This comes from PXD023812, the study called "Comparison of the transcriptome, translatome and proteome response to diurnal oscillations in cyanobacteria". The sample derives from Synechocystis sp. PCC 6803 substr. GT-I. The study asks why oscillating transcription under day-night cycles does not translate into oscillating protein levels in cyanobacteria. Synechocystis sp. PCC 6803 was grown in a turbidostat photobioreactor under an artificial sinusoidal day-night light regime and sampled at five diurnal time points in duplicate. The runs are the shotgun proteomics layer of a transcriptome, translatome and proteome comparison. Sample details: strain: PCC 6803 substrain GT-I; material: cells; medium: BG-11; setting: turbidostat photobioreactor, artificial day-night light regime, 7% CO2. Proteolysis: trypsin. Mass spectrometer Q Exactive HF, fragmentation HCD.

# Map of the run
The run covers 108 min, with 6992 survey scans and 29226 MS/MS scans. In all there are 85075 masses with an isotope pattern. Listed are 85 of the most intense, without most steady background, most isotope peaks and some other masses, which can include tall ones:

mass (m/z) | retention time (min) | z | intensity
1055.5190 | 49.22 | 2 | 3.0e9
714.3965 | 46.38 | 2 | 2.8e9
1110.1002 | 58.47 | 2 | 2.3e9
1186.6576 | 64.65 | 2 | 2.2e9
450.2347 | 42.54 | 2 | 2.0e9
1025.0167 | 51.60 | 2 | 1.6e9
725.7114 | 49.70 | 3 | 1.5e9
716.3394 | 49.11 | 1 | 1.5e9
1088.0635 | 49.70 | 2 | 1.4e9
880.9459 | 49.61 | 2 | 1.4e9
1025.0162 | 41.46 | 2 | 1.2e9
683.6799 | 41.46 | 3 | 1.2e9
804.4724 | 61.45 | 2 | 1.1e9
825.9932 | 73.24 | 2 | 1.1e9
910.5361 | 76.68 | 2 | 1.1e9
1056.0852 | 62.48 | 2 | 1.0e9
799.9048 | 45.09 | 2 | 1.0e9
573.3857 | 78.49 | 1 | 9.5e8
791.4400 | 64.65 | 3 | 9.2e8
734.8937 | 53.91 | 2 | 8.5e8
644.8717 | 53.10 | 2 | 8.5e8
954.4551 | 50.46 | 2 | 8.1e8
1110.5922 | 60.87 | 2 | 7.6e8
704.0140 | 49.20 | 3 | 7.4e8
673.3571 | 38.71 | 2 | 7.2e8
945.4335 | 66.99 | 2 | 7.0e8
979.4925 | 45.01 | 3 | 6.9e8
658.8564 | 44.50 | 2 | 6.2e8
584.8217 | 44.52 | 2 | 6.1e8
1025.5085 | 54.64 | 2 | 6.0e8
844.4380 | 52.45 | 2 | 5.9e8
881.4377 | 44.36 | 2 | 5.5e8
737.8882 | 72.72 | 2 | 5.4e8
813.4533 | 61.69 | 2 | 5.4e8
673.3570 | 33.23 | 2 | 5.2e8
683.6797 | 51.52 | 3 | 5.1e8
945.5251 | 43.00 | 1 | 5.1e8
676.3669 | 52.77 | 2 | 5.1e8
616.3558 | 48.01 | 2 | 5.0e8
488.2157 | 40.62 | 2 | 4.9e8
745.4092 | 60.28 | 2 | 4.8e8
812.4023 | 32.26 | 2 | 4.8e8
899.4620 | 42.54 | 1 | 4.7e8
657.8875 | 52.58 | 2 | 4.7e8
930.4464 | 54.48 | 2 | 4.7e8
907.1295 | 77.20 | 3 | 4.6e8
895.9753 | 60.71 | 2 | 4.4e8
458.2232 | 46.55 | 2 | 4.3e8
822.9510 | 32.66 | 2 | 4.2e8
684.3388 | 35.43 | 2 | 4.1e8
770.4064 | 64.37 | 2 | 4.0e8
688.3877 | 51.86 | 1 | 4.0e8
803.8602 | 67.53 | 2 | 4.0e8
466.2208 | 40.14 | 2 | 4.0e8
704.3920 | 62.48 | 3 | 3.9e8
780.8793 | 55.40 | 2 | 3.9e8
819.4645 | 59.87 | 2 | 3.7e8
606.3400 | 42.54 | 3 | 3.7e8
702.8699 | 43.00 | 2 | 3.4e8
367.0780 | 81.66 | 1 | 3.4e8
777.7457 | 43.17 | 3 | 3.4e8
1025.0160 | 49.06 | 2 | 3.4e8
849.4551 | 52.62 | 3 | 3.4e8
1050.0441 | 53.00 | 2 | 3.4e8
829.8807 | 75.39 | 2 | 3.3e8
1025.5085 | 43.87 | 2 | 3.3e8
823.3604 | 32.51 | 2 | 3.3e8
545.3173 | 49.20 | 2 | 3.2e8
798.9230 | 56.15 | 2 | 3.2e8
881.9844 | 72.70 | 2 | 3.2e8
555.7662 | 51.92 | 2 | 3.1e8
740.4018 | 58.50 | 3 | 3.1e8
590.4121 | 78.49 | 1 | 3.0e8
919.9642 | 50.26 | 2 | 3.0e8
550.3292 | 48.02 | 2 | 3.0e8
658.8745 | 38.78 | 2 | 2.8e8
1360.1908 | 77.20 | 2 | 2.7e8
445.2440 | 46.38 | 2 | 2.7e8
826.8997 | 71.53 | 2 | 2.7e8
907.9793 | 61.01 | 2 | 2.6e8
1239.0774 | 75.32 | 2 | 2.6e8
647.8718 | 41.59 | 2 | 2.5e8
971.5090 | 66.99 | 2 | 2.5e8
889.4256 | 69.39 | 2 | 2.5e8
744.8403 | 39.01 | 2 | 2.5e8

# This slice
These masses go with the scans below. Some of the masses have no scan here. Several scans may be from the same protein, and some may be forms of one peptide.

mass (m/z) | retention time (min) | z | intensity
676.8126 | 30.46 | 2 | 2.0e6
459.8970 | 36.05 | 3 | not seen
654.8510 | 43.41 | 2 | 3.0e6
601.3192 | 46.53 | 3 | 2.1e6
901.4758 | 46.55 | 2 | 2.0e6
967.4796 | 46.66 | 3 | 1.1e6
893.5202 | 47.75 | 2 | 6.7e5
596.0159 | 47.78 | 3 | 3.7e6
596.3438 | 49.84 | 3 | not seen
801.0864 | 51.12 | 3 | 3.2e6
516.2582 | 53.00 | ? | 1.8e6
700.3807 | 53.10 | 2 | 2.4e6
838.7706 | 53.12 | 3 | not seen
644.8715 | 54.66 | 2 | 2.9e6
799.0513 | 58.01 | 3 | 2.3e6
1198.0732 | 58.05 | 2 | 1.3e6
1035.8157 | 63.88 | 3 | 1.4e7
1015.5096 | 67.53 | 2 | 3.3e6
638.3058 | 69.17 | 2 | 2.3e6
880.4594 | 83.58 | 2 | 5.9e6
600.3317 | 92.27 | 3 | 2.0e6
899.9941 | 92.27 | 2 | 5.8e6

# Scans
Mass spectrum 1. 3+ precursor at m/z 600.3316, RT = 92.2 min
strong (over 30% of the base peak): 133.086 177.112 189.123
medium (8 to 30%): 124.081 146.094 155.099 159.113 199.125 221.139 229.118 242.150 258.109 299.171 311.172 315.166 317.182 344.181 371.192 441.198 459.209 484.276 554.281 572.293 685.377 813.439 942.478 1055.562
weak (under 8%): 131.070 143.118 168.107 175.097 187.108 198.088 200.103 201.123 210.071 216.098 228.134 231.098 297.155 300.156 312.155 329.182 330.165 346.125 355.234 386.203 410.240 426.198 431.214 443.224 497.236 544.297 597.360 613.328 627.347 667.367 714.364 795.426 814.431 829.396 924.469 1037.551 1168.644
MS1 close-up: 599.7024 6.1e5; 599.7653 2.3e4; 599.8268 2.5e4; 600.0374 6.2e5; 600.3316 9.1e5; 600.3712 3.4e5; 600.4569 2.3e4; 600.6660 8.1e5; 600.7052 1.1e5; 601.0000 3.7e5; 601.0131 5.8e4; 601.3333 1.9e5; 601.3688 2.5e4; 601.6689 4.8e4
Labelled peaks:
* 189.12 = y2
* 201.12 = a2
* 229.12 = b2
* 297.16 = int QSV-18
* 299.17 = y3-18
* 300.16 = y3-17
* 311.17 = int LQS-18
* 312.16 = b3-18
* 315.17 = int QSV
* 317.18 = y3
* 329.18 = int LQS
* 330.17 = b3
* 344.18 = int TEI
* 346.13 = int DTE
* 355.23 = int ILQ
* 371.19 = int LQE
* 386.20 = int SVQA
* 431.21 = a4
* 441.20 = b4-18
* 443.22 = int QSVQ
* 459.21 = b4
* 484.28 = int EILQ
* 544.30 = a5
* 554.28 = b5-18
* 572.29 = b5
* 613.33 = y6-18
* 667.37 = b6-18
* 685.38 = b6
* 795.43 = b7-18
* 813.44 = b7
* 924.47 = b8-18
* 942.48 = b8
* 1037.55 = b9-18
* 1055.56 = b9
* 1168.64 = b10
Matches: {"LDTEILQEILQSVQAV": 0.99}
Source protein: Uncharacterized sugar kinase slr0537 (slr0537, Q55480)

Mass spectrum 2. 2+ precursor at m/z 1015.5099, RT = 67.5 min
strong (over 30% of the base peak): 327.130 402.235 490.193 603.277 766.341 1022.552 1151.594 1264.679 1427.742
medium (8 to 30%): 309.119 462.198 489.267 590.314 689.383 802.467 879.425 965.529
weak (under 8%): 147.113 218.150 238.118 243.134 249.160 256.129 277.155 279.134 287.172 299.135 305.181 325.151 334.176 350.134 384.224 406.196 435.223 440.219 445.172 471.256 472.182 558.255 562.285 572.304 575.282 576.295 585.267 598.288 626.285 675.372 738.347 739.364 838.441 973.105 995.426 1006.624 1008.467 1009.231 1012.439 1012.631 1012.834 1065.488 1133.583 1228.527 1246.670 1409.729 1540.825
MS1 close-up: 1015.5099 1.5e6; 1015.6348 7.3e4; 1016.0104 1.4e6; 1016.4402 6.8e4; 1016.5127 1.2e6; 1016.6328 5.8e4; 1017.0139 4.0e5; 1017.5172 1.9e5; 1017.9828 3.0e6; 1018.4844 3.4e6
Labelled peaks:
* 147.11 = y1
* 218.15 = y2
* 238.12 = int PSA-18
* 243.13 = int LE
* 249.16 = int YL-28
* 256.13 = int PSA
* 277.16 = int YL
* 287.17 = y3-18
* 299.14 = a3
* 305.18 = y3
* 309.12 = b3-18
* 327.13 = b3
* 334.18 = int GYL
* 350.13 = int EGY
* 384.22 = y4-18
* 402.24 = y4
* 406.20 = int YLE
* 440.22 = int YLY
* 462.20 = a4
* 471.26 = y5-18
* 472.18 = b4-18
* 489.27 = y5
* 490.19 = b4
* 572.30 = y6-18
* 575.28 = a5
* 576.30 = y11^2
* 585.27 = b5-18
* 590.31 = y6
* 603.28 = b5
* 689.38 = y7
* 738.35 = a6
* 766.34 = b6
* 802.47 = y8
* 879.43 = b7
* 965.53 = y9
* 1008.47 = b8
* 1022.55 = y10
* 1065.49 = b9
* 1133.58 = y11-18
* 1151.59 = y11
* 1246.67 = y12-18
* 1264.68 = y12
* 1409.73 = y13-18
* 1427.74 = y13
* 1540.83 = y14
Matches: {"(pyro)-QSQYLYLEGYLVTSPSAK": 0.99}
Source protein: Uncharacterized sugar kinase slr0537 (slr0537, Q55480)

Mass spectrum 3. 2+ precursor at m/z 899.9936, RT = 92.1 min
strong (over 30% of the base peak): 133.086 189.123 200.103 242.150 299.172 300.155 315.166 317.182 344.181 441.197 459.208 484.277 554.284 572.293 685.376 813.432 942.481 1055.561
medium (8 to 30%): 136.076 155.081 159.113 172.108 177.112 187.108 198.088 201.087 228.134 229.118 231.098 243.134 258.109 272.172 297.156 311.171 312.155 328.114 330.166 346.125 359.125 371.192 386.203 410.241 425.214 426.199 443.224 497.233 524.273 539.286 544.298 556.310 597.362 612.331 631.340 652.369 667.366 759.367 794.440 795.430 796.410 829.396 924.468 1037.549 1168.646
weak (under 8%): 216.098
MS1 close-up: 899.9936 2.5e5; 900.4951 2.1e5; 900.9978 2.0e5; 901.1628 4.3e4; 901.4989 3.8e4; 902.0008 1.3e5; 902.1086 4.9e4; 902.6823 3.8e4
Same neutral mass as scan 1, at another charge and at about the same time. The peaks in common include scan 1's b5, b6, b7, b8, b9, b10, y2 and y3.
Labelled peaks:
* 159.11 = int SV-28
* 172.11 = int QA-28
* 187.11 = int SV
* 189.12 = y2
* 198.09 = int QS-18
* 200.10 = int QA
* 216.10 = int QS
* 228.13 = int VQ
* 229.12 = b2
* 231.10 = int TE
* 242.15 = int LQ
* 243.13 = int EI
* 258.11 = int QE
* 297.16 = int QSV-18
* 299.17 = y3-18
* 300.16 = y3-17
* 312.16 = b3-18
* 315.17 = int QSV
* 317.18 = y3
* 328.11 = int DTE-18
* 330.17 = b3
* 344.18 = int TEI
* 346.13 = int DTE
* 371.19 = int LQE
* 386.20 = int SVQA
* 441.20 = b4-18
* 443.22 = int QSVQ
* 459.21 = b4
* 484.28 = int EILQ
* 544.30 = a5
* 554.28 = b5-18
* 572.29 = b5
* 631.34 = y6
* 667.37 = b6-18
* 685.38 = b6
* 795.43 = b7-18
* 796.41 = b7-17
* 813.43 = b7
* 924.47 = b8-18
* 942.48 = b8
* 1037.55 = b9-18
* 1055.56 = b9
* 1168.65 = b10
Matches: {"LDTEILQEILQSVQAV": 0.99}
Source protein: Uncharacterized sugar kinase slr0537 (slr0537, Q55480)

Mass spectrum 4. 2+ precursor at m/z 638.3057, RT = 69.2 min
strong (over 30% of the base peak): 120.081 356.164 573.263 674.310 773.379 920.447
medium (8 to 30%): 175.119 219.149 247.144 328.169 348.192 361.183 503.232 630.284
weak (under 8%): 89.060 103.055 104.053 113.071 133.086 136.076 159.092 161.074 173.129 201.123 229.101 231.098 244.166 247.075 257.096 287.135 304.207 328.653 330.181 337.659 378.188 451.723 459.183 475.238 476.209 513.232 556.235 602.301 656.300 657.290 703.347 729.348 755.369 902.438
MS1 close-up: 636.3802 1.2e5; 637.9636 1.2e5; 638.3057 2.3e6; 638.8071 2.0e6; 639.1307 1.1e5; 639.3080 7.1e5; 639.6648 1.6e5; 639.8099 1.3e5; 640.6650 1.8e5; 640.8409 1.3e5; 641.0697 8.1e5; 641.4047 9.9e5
Labelled peaks:
* 120.08 = F immonium
* 173.13 = int VT-28
* 175.12 = y1
* 201.12 = int VT
* 219.15 = int VF-28
* 229.10 = a2
* 247.14 = int VF
* 257.10 = b2
* 287.14 = y5^2
* 328.17 = a3
* 328.65 = y6-18^2
* 330.18 = int FVT-18
* 337.66 = y6^2
* 348.19 = int FVT
* 356.16 = b3
* 361.18 = y3
* 378.19 = y7-18^2
* 451.72 = y8-18^2
* 459.18 = y4-17
* 475.24 = a4
* 476.21 = y4
* 503.23 = b4
* 556.24 = y5-17
* 573.26 = y5
* 602.30 = b5
* 656.30 = y6-18
* 657.29 = y6-17
* 674.31 = y6
* 703.35 = b6
* 755.37 = y7-18
* 773.38 = y7
* 902.44 = y8-18
* 920.45 = y8
Matches: {"C(pyrocam)LVFVTPDADR": 0.75}
Source protein: Uncharacterized sugar kinase slr0537 (slr0537, Q55480), if the peptide is right

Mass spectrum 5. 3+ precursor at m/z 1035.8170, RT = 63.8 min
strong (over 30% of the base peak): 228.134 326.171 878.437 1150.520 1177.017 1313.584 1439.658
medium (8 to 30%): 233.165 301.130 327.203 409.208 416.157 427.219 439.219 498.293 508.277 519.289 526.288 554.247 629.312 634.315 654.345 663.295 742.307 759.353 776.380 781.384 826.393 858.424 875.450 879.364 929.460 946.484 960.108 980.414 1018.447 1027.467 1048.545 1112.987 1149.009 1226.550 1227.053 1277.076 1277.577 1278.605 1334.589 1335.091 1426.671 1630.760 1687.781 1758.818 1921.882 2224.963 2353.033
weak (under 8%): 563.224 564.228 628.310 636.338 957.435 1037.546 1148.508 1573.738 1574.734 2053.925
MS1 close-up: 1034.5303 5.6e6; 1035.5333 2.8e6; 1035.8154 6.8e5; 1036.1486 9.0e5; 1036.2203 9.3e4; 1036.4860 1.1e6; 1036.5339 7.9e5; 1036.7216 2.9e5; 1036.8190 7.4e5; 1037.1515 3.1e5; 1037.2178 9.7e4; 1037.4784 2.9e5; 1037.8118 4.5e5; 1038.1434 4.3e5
Labelled peaks:
* 228.13 = b2
* 326.17 = int PID
* 427.22 = int PIDT
* 439.22 = y3
* 526.29 = int PIDTV
* 554.25 = y4
* 636.34 = b6-18
* 654.35 = b6
* 742.31 = y6
* 879.36 = y7
* 960.11 = y27^3
* 980.41 = y8
* 1018.45 = y18-17^2
* 1112.99 = y20^2
* 1148.51 = y21^2
* 1149.01 = y21^2 iso1
* 1150.52 = y10
* 1177.02 = y22^2
* 1226.55 = y23^2
* 1227.05 = y23^2 iso1
* 1277.08 = y24^2
* 1277.58 = y24^2 iso1
* 1313.58 = y11
* 1334.59 = y25^2
* 1335.09 = y25^2 iso1
* 1426.67 = y12
* 1439.66 = y27^2
* 1573.74 = y13
* 1574.73 = y13 iso1
* 1630.76 = y14
* 1687.78 = y15
* 1758.82 = y16
* 1921.88 = y17
* 2224.96 = y20
* 2353.03 = y22
Matches: {"VQPIDTVGAGDMYAGGFLYGLTHGMDYEK": 0.99}
Source protein: Uncharacterized sugar kinase slr0537 (slr0537, Q55480)

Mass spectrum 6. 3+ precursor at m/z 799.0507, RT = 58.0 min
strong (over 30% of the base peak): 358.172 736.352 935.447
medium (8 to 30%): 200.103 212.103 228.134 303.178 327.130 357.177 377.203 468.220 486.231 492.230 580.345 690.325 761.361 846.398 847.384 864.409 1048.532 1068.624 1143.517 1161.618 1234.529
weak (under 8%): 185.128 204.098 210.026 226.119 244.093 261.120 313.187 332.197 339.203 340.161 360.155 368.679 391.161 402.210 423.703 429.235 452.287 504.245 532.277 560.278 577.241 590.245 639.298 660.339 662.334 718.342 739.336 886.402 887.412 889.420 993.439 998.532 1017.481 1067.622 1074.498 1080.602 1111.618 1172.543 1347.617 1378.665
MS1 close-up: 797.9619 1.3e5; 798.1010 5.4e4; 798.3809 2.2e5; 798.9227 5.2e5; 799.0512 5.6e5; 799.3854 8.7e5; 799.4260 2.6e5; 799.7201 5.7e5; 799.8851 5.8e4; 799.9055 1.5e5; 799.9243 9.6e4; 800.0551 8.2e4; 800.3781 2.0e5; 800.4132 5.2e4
Labelled peaks:
* 185.13 = int IA
* 200.10 = int AQ
* 226.12 = int QP
* 228.13 = b2
* 244.09 = int NE
* 313.19 = int IAQ
* 357.18 = b3
* 360.16 = int PFD
* 368.68 = y6^2
* 377.20 = y3
* 391.16 = int NEF
* 423.70 = y7-18^2
* 486.23 = b4-18
* 492.23 = y4
* 504.25 = b4
* 577.24 = int NEFW
* 590.25 = int PFDTE
* 639.30 = y5
* 662.33 = a5
* 690.33 = b5
* 718.34 = y6-18
* 736.35 = y6
* 761.36 = b6
* 846.40 = y7-18
* 847.38 = y7-17
* 864.41 = y7
* 889.42 = b7
* 935.45 = y8
* 1017.48 = b8
* 1048.53 = y9
* 1074.50 = b9
* 1161.62 = y10
* 1234.53 = b10
* 1347.62 = b11
* 1378.67 = y12
Matches: {"LNEFWAQQGC(cam)LIAQPFDTEK": 0.99}
Source protein: Glycine--tRNA ligase alpha subunit (glyQ, Q55716)

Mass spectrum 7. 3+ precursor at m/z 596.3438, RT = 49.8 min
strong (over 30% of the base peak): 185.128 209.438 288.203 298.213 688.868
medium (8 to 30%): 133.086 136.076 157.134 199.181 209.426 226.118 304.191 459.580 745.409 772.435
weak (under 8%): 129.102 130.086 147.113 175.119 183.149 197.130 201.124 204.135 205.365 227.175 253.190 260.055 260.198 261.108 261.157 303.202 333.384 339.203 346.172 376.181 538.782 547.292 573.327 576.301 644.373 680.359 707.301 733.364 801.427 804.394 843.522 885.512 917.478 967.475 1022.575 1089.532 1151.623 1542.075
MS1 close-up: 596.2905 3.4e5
Labelled peaks:
* 157.13 = a2
* 175.12 = y1
* 185.13 = b2
* 199.18 = int LL-28
* 226.12 = int PQ
* 227.18 = int LL
* 288.20 = y2
* 298.21 = b3
* 339.20 = int LPQ
* 644.37 = y6
* 680.36 = y12-17^2
* 688.87 = y12^2
* 733.36 = int PQEHLQ
* 745.41 = y13^2
* 772.44 = y7
* 885.51 = y8
* 1022.58 = y9
* 1151.62 = y10
Matches: {"LALLPQEHLQALGN(deam)LR": 0.99}
Source protein: Uncharacterized protein sll1526 (sll1526, P74360)

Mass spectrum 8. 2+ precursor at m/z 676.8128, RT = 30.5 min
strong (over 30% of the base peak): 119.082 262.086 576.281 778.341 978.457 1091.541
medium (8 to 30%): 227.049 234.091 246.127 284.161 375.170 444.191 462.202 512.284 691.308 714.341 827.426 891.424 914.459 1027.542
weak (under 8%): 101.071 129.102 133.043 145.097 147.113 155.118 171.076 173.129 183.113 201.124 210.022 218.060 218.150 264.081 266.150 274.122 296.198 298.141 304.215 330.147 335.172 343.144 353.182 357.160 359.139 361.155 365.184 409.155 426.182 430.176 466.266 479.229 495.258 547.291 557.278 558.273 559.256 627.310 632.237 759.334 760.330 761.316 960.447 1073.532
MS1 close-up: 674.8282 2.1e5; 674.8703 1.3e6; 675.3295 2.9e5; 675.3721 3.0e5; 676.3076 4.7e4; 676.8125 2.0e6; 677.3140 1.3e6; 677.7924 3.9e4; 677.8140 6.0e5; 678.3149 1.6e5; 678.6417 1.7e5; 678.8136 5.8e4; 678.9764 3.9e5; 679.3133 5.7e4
Labelled peaks:
* 129.10 = y1-18
* 133.04 = C(cam) immonium
* 147.11 = y1
* 201.12 = y2-17
* 218.15 = y2
* 234.09 = a2
* 246.13 = int C(cam)L-28
* 262.09 = b2
* 274.12 = int C(cam)L
* 343.14 = int C(cam)LS-18
* 357.16 = b3-18
* 359.14 = int PNM(ox)
* 361.16 = int C(cam)LS
* 365.18 = y3
* 375.17 = b3
* 430.18 = int PNM(ox)A
* 444.19 = b4-18
* 462.20 = b4
* 479.23 = y4
* 512.28 = y5-64
* 557.28 = b5-18
* 559.26 = y5-17
* 576.28 = y5
* 627.31 = y6-64
* 691.31 = y6
* 714.34 = y7-64
* 759.33 = b7-18
* 760.33 = y7-18
* 761.32 = y7-17
* 778.34 = y7
* 827.43 = y8-64
* 891.42 = y8
* 914.46 = y9-64
* 960.45 = y9-18
* 978.46 = y9
* 1027.54 = y10-64
* 1073.53 = y10-18
* 1091.54 = y10
Matches: {"TC(cam)LSLSDPNM(ox)AK": 0.99}
Source protein: Uncharacterized sugar kinase slr0537 (slr0537, Q55480)

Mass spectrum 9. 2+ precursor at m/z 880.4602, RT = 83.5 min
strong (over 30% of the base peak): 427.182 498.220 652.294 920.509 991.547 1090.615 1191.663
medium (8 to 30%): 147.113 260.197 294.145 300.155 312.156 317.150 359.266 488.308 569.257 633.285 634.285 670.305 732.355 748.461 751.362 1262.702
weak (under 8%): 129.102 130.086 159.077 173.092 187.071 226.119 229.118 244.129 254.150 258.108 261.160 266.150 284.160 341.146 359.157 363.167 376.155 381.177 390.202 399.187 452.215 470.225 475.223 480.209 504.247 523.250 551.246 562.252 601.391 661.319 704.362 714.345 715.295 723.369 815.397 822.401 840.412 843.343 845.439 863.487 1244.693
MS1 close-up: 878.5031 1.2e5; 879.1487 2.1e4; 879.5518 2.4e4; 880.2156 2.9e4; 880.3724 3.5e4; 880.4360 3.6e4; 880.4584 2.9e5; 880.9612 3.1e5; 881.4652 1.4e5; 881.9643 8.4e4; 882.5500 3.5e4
Labelled peaks:
* 129.10 = y1-18
* 130.09 = y1-17
* 147.11 = y1
* 159.08 = int DA-28
* 173.09 = int AT
* 187.07 = int DA
* 226.12 = int AAT-18
* 229.12 = int ID
* 244.13 = int AAT
* 258.11 = int DAA
* 260.20 = y2
* 261.16 = int FL
* 284.16 = a3
* 294.15 = b3-18
* 300.16 = int IDA
* 312.16 = b3
* 359.16 = int DAAT
* 359.27 = y3
* 390.20 = int FLE
* 399.19 = a4
* 427.18 = b4
* 470.23 = a5
* 480.21 = b5-18
* 488.31 = y4
* 498.22 = b5
* 551.25 = b6-18
* 569.26 = b6
* 601.39 = y5
* 652.29 = b7-18
* 670.31 = b7
* 748.46 = y6
* 751.36 = b8-18
* 822.40 = b9-18
* 840.41 = b9
* 863.49 = y7
* 920.51 = y8
* 991.55 = y9
* 1090.62 = y10
* 1191.66 = y11
* 1244.69 = y12-18
* 1262.70 = y12
Matches: {"(pyro)-QSIDAATVAGDFLEVLK": 0.99}
Source protein: Sll0887 protein (sll0887, Q55361)

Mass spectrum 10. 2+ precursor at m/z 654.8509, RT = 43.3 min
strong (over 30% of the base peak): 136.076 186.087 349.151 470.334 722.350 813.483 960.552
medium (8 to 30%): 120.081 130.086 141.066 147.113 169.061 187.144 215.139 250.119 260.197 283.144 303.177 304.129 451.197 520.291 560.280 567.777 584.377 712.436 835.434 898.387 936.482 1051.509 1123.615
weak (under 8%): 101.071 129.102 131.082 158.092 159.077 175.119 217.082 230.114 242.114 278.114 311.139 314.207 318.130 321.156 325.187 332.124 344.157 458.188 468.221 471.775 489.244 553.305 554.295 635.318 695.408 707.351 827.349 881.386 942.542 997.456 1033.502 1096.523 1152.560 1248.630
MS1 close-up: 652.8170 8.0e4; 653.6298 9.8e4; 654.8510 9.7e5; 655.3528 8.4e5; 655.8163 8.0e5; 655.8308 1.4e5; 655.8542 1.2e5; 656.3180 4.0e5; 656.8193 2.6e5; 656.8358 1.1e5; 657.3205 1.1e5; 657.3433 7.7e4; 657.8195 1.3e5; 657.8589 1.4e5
Labelled peaks:
* 101.07 = Q immonium
* 120.08 = F immonium
* 129.10 = y1-18
* 130.09 = y1-17
* 136.08 = Y immonium
* 147.11 = y1
* 158.09 = a2
* 169.06 = b2-17
* 186.09 = b2
* 230.11 = int TQ
* 250.12 = int NY-28
* 260.20 = y2
* 278.11 = int NY
* 283.14 = int YF-28
* 311.14 = int YF
* 321.16 = a3
* 325.19 = int NPI
* 332.12 = b3-17
* 344.16 = int TQN
* 349.15 = b3
* 470.33 = y4
* 471.78 = y8-18^2
* 553.31 = y9-18^2
* 584.38 = y5
* 695.41 = y6-17
* 712.44 = y6
* 813.48 = y7
* 942.54 = y8-18
* 960.55 = y8
* 1123.62 = y9
Matches: {"ANYFTQNPILK": 0.99}
Source protein: Uncharacterized protein sll1526 (sll1526, P74360)

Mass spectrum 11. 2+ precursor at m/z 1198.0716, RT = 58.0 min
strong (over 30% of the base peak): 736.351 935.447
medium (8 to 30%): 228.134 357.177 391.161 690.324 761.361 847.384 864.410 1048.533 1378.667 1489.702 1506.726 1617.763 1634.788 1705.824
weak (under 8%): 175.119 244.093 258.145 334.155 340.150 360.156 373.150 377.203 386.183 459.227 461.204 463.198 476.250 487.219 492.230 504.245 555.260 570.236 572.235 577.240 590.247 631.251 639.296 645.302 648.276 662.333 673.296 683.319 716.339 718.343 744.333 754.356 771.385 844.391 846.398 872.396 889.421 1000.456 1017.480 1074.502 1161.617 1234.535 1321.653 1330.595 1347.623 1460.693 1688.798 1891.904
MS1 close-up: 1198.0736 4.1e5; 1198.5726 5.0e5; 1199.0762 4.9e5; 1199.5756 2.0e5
The same neutral mass as scan 6, at another charge and at about the same time. Recurring here: scan 6's y4, y5, y6, y7, y8, y9, y10 and y12.
Labelled peaks:
* 228.13 = b2
* 244.09 = int NE
* 258.15 = y2-18
* 334.16 = int FW
* 340.15 = b3-17
* 357.18 = b3
* 360.16 = int PFD
* 373.15 = int NEF-18
* 377.20 = y3
* 386.18 = int WAQ
* 391.16 = int NEF
* 461.20 = int PFDT
* 463.20 = int EFW
* 476.25 = a4
* 487.22 = b4-17
* 492.23 = y4
* 504.25 = b4
* 577.24 = int NEFW
* 590.25 = int PFDTE
* 639.30 = y5
* 662.33 = a5
* 673.30 = b5-17
* 690.32 = b5
* 718.34 = y6-18
* 736.35 = y6
* 744.33 = b6-17
* 761.36 = b6
* 846.40 = y7-18
* 847.38 = y7-17
* 864.41 = y7
* 872.40 = b7-17
* 889.42 = b7
* 935.45 = y8
* 1000.46 = b8-17
* 1017.48 = b8
* 1048.53 = y9
* 1074.50 = b9
* 1161.62 = y10
* 1234.54 = b10
* 1321.65 = y11
* 1330.60 = b11-17
* 1347.62 = b11
* 1378.67 = y12
* 1460.69 = b12
* 1489.70 = y13-17
* 1506.73 = y13
* 1617.76 = y14-17
* 1634.79 = y14
* 1688.80 = y15-17
* 1705.82 = y15
* 1891.90 = y16
Matches: {"LNEFWAQQGC(cam)LIAQPFDTEK": 0.99}
Source protein: Glycine--tRNA ligase alpha subunit (glyQ, Q55716)

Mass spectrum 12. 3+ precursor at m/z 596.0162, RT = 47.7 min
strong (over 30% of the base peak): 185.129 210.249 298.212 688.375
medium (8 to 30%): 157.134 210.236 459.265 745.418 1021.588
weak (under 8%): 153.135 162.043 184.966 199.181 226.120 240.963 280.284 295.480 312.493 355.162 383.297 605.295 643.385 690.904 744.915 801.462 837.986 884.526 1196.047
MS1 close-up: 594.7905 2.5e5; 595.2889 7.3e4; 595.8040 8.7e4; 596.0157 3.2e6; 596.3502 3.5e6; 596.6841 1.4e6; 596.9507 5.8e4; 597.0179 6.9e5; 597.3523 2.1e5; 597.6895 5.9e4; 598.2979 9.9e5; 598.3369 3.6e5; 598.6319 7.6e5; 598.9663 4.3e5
Against scan 7, the neutral mass is about 0.98 Da lighter. Recurring here: scan 7's b2 and b3. Shifted by that mass, divided by the ion's charge: scan 7's y6 to 643.39, y8 to 884.53, y9 to 1021.59, y12^2 to 688.38, y13^2 to 744.92.
Labelled peaks:
* 157.13 = a2
* 185.13 = b2
* 226.12 = int PQ
* 298.21 = b3
* 355.16 = int PQE
* 459.27 = y4
* 643.39 = y6
* 688.38 = y12^2
* 744.92 = y13^2
* 745.42 = y13^2 iso1
* 801.46 = y14^2
* 884.53 = y8
* 1021.59 = y9
Matches: {"LALLPQEHLQALGNLR": 0.90}
Source protein: Uncharacterized protein sll1526 (sll1526, P74360)

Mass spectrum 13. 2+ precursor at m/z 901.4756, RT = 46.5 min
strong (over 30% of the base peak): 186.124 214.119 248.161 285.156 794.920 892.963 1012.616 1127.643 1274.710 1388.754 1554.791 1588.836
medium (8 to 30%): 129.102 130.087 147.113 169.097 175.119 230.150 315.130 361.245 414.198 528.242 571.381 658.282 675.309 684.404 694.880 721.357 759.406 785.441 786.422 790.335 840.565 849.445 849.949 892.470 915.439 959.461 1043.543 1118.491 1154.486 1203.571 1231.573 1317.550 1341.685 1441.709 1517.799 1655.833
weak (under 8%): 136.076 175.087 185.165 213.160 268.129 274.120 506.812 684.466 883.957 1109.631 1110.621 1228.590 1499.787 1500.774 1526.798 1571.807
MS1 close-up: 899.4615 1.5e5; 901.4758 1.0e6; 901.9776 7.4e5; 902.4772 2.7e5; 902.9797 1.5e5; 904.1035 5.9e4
Labelled peaks:
* 129.10 = y1-18
* 130.09 = y1-17
* 147.11 = y1
* 186.12 = a2
* 214.12 = b2
* 230.15 = y2-18
* 248.16 = y2
* 268.13 = b3-17
* 285.16 = b3
* 315.13 = int AEN
* 361.25 = y3
* 414.20 = b4
* 506.81 = y9^2
* 528.24 = b5
* 571.38 = y5
* 658.28 = b6-17
* 675.31 = b6
* 684.47 = y6
* 694.88 = y12^2
* 721.36 = b13^2
* 759.41 = y13^2
* 790.34 = b7
* 794.92 = y14^2
* 840.57 = y7
* 892.47 = parent-18^2
* 892.96 = parent-17^2
* 1012.62 = y9
* 1109.63 = y10-18
* 1110.62 = y10-17
* 1118.49 = b10
* 1127.64 = y10
* 1203.57 = a11
* 1231.57 = b11
* 1274.71 = y11
* 1388.75 = y12
* 1441.71 = b13
* 1499.79 = y13-18
* 1500.77 = y13-17
* 1517.80 = y13
* 1526.80 = a14
* 1554.79 = b14
* 1571.81 = y14-17
* 1588.84 = y14
* 1655.83 = b15
Matches: {"NVAENFN(deam)GDRLPLLTK": 0.99}
Source protein: Uncharacterized protein sll1526 (sll1526, P74360)

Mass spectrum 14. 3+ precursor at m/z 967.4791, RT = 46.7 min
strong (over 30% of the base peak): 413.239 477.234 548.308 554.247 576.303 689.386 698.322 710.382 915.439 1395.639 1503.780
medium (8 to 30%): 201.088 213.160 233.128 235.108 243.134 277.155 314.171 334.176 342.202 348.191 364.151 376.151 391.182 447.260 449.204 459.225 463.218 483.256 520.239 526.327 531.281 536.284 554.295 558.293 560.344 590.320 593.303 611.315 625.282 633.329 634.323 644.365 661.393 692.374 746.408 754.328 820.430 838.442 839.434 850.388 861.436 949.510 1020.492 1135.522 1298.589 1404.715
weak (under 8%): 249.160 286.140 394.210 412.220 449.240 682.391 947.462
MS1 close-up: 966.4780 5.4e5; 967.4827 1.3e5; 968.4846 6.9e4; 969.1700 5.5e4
Labelled peaks:
* 201.09 = b2
* 286.14 = int N(deam)GL
* 342.20 = int DLL
* 376.15 = int PYN(deam)
* 413.24 = int DLLA
* 449.20 = int YN(deam)GL
* 634.32 = y5
* 698.32 = y12^2
* 850.39 = y7
* 947.46 = b9-18
* 1020.49 = y9
* 1135.52 = y10
* 1298.59 = y11
* 1395.64 = y12
* 1404.72 = b14
* 1503.78 = b15
Matches: {"AEQDLLASHPAITGVPYN(deam)GLSEQTTER selected as M+2": 0.55}
Source protein: Sll0887 protein (sll0887, Q55361), if the peptide is right

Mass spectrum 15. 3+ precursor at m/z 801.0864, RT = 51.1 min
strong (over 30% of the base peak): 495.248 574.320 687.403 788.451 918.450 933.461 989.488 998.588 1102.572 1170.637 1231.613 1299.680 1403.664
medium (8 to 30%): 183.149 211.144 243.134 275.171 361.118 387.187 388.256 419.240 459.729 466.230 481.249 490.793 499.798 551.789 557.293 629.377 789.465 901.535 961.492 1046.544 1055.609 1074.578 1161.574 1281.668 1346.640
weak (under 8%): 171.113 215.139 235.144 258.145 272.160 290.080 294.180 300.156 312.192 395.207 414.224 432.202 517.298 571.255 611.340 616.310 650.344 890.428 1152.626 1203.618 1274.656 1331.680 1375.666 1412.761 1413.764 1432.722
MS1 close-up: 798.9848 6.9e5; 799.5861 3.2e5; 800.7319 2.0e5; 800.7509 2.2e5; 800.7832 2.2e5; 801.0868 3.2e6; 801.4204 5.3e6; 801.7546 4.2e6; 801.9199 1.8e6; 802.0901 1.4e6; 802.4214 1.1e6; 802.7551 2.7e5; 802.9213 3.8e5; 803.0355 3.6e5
Labelled peaks:
* 171.11 = int LG
* 183.15 = int PI-28
* 211.14 = int PI
* 215.14 = int LT
* 235.14 = a2
* 243.13 = int LE
* 258.15 = y2-17
* 272.16 = int TLG
* 275.17 = y2
* 290.08 = int C(cam)E
* 294.18 = int PLT-18
* 300.16 = int LGE
* 312.19 = int PLT
* 361.12 = int C(cam)EA
* 388.26 = y3
* 395.21 = b6^2
* 419.24 = b3
* 459.73 = b7^2
* 490.79 = y9-18^2
* 495.25 = b8^2
* 499.80 = y9^2
* 517.30 = y4
* 551.79 = b9^2
* 557.29 = y5-17
* 571.26 = int PIC(cam)EA
* 574.32 = y5
* 611.34 = int PLTLGE
* 616.31 = b10^2
* 629.38 = b5
* 650.34 = y12^2
* 687.40 = y6
* 788.45 = y7
* 901.54 = y8
* 918.45 = b7
* 961.49 = a8
* 989.49 = b8
* 998.59 = y9
* 1055.61 = y10
* 1074.58 = a9
* 1102.57 = b9
* 1152.63 = y11-18
* 1170.64 = y11
* 1203.62 = a10
* 1231.61 = b10
* 1281.67 = y12-18
* 1299.68 = y12
* 1346.64 = b11
* 1375.67 = a12
* 1403.66 = b12
* 1412.76 = y13
* 1413.76 = y13 iso1
Matches: {"VYRPIC(cam)EALEN(deam)GPLTLGELQK": 0.99}
Source protein: Uncharacterized protein sll1526 (sll1526, P74360)

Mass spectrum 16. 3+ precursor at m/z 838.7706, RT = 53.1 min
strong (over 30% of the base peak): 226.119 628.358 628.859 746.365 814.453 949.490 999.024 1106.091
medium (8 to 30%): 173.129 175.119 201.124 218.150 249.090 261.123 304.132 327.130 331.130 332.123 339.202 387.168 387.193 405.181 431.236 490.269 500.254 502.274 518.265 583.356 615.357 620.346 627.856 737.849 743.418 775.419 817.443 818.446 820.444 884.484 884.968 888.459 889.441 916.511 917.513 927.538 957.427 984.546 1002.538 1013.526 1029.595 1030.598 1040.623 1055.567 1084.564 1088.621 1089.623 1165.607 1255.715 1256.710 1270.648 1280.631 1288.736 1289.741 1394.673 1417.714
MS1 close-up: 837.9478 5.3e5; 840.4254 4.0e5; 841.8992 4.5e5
Labelled peaks:
* 175.12 = y1
* 249.09 = int M(ox)T
* 304.13 = b3
* 387.17 = b4-18
* 405.18 = b4
* 431.24 = y3
* 490.27 = a5
* 500.25 = b5-18
* 502.27 = y4
* 518.27 = b5
* 615.36 = y5
* 737.85 = b13^2
* 743.42 = y6
* 814.45 = y7
* 817.44 = parent-64^3
* 820.44 = y14^2
* 884.97 = y15^2
* 927.54 = y8
* 949.49 = y16^2
* 999.02 = y17^2
* 1040.62 = y9
* 1055.57 = y18^2
* 1106.09 = y19^2
Matches: {"GVM(ox)TLVEEARENELIAQLAQQR": 0.99}
Source protein: Uncharacterized sugar kinase slr0537 (slr0537, Q55480)

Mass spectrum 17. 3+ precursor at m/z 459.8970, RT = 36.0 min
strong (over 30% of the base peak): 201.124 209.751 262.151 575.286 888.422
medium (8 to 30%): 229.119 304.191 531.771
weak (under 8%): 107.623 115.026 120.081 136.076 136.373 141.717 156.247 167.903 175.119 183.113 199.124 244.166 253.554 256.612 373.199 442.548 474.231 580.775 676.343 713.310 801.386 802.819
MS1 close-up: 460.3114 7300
Labelled peaks:
* 120.08 = F immonium
* 175.12 = y1
* 201.12 = a2
* 229.12 = b2
* 262.15 = y2
* 474.23 = y4
* 531.77 = y9^2
* 575.29 = y10^2
Matches: {"DLSGFVREPDSR": 0.90}
Source protein: Slr0990 protein (slr0990, P74515)

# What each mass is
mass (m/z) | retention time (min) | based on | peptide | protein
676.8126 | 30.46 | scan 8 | TC(cam)LSLSDPNM(ox)AK | slr0537
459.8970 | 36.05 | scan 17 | DLSGFVREPDSR | Slr0990 protein (P74515)
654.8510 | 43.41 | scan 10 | ANYFTQNPILK | sll1526
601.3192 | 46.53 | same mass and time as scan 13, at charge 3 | NVAENFN(deam)GDRLPLLTK | sll1526
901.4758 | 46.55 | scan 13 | NVAENFN(deam)GDRLPLLTK | sll1526
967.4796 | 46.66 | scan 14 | AEQDLLASHPAITGVPYN(deam)GLSEQTTER selected as M+2 (uncertain) | Sll0887 protein (Q55361), if the peptide is right
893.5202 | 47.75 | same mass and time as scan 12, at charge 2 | LALLPQEHLQALGNLR | sll1526
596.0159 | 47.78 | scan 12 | LALLPQEHLQALGNLR | sll1526
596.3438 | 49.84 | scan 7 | LALLPQEHLQALGN(deam)LR | sll1526
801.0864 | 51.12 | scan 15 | VYRPIC(cam)EALEN(deam)GPLTLGELQK | sll1526
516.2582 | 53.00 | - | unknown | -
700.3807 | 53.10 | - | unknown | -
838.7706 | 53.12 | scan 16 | GVM(ox)TLVEEARENELIAQLAQQR | slr0537
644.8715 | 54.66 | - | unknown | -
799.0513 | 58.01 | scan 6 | LNEFWAQQGC(cam)LIAQPFDTEK | glyQ
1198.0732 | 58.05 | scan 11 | LNEFWAQQGC(cam)LIAQPFDTEK | glyQ
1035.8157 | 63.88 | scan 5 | VQPIDTVGAGDMYAGGFLYGLTHGMDYEK | slr0537
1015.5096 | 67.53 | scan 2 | (pyro)-QSQYLYLEGYLVTSPSAK | slr0537
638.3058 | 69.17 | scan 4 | C(pyrocam)LVFVTPDADR (uncertain) | slr0537, if the peptide is right
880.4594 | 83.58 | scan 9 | (pyro)-QSIDAATVAGDFLEVLK | Sll0887 protein (Q55361)
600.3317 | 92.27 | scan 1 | LDTEILQEILQSVQAV | slr0537
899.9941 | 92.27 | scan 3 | LDTEILQEILQSVQAV | slr0537

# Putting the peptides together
- Scans 1, 2, 3, 5, 8 and 16: 5 peptides of Uncharacterized sugar kinase slr0537 (slr0537, Q55480). These scans cover residues 34-55, 153-170, 187-198, 270-298 and 318-333 of its 333 residues. Scan 4 may belong here too.
- Scans 7, 10, 12, 13 and 15: 4 peptides of Uncharacterized protein sll1526 (sll1526, P74360). These scans cover residues 196-206, 302-317, 344-364 and 487-502 of its 506 residues.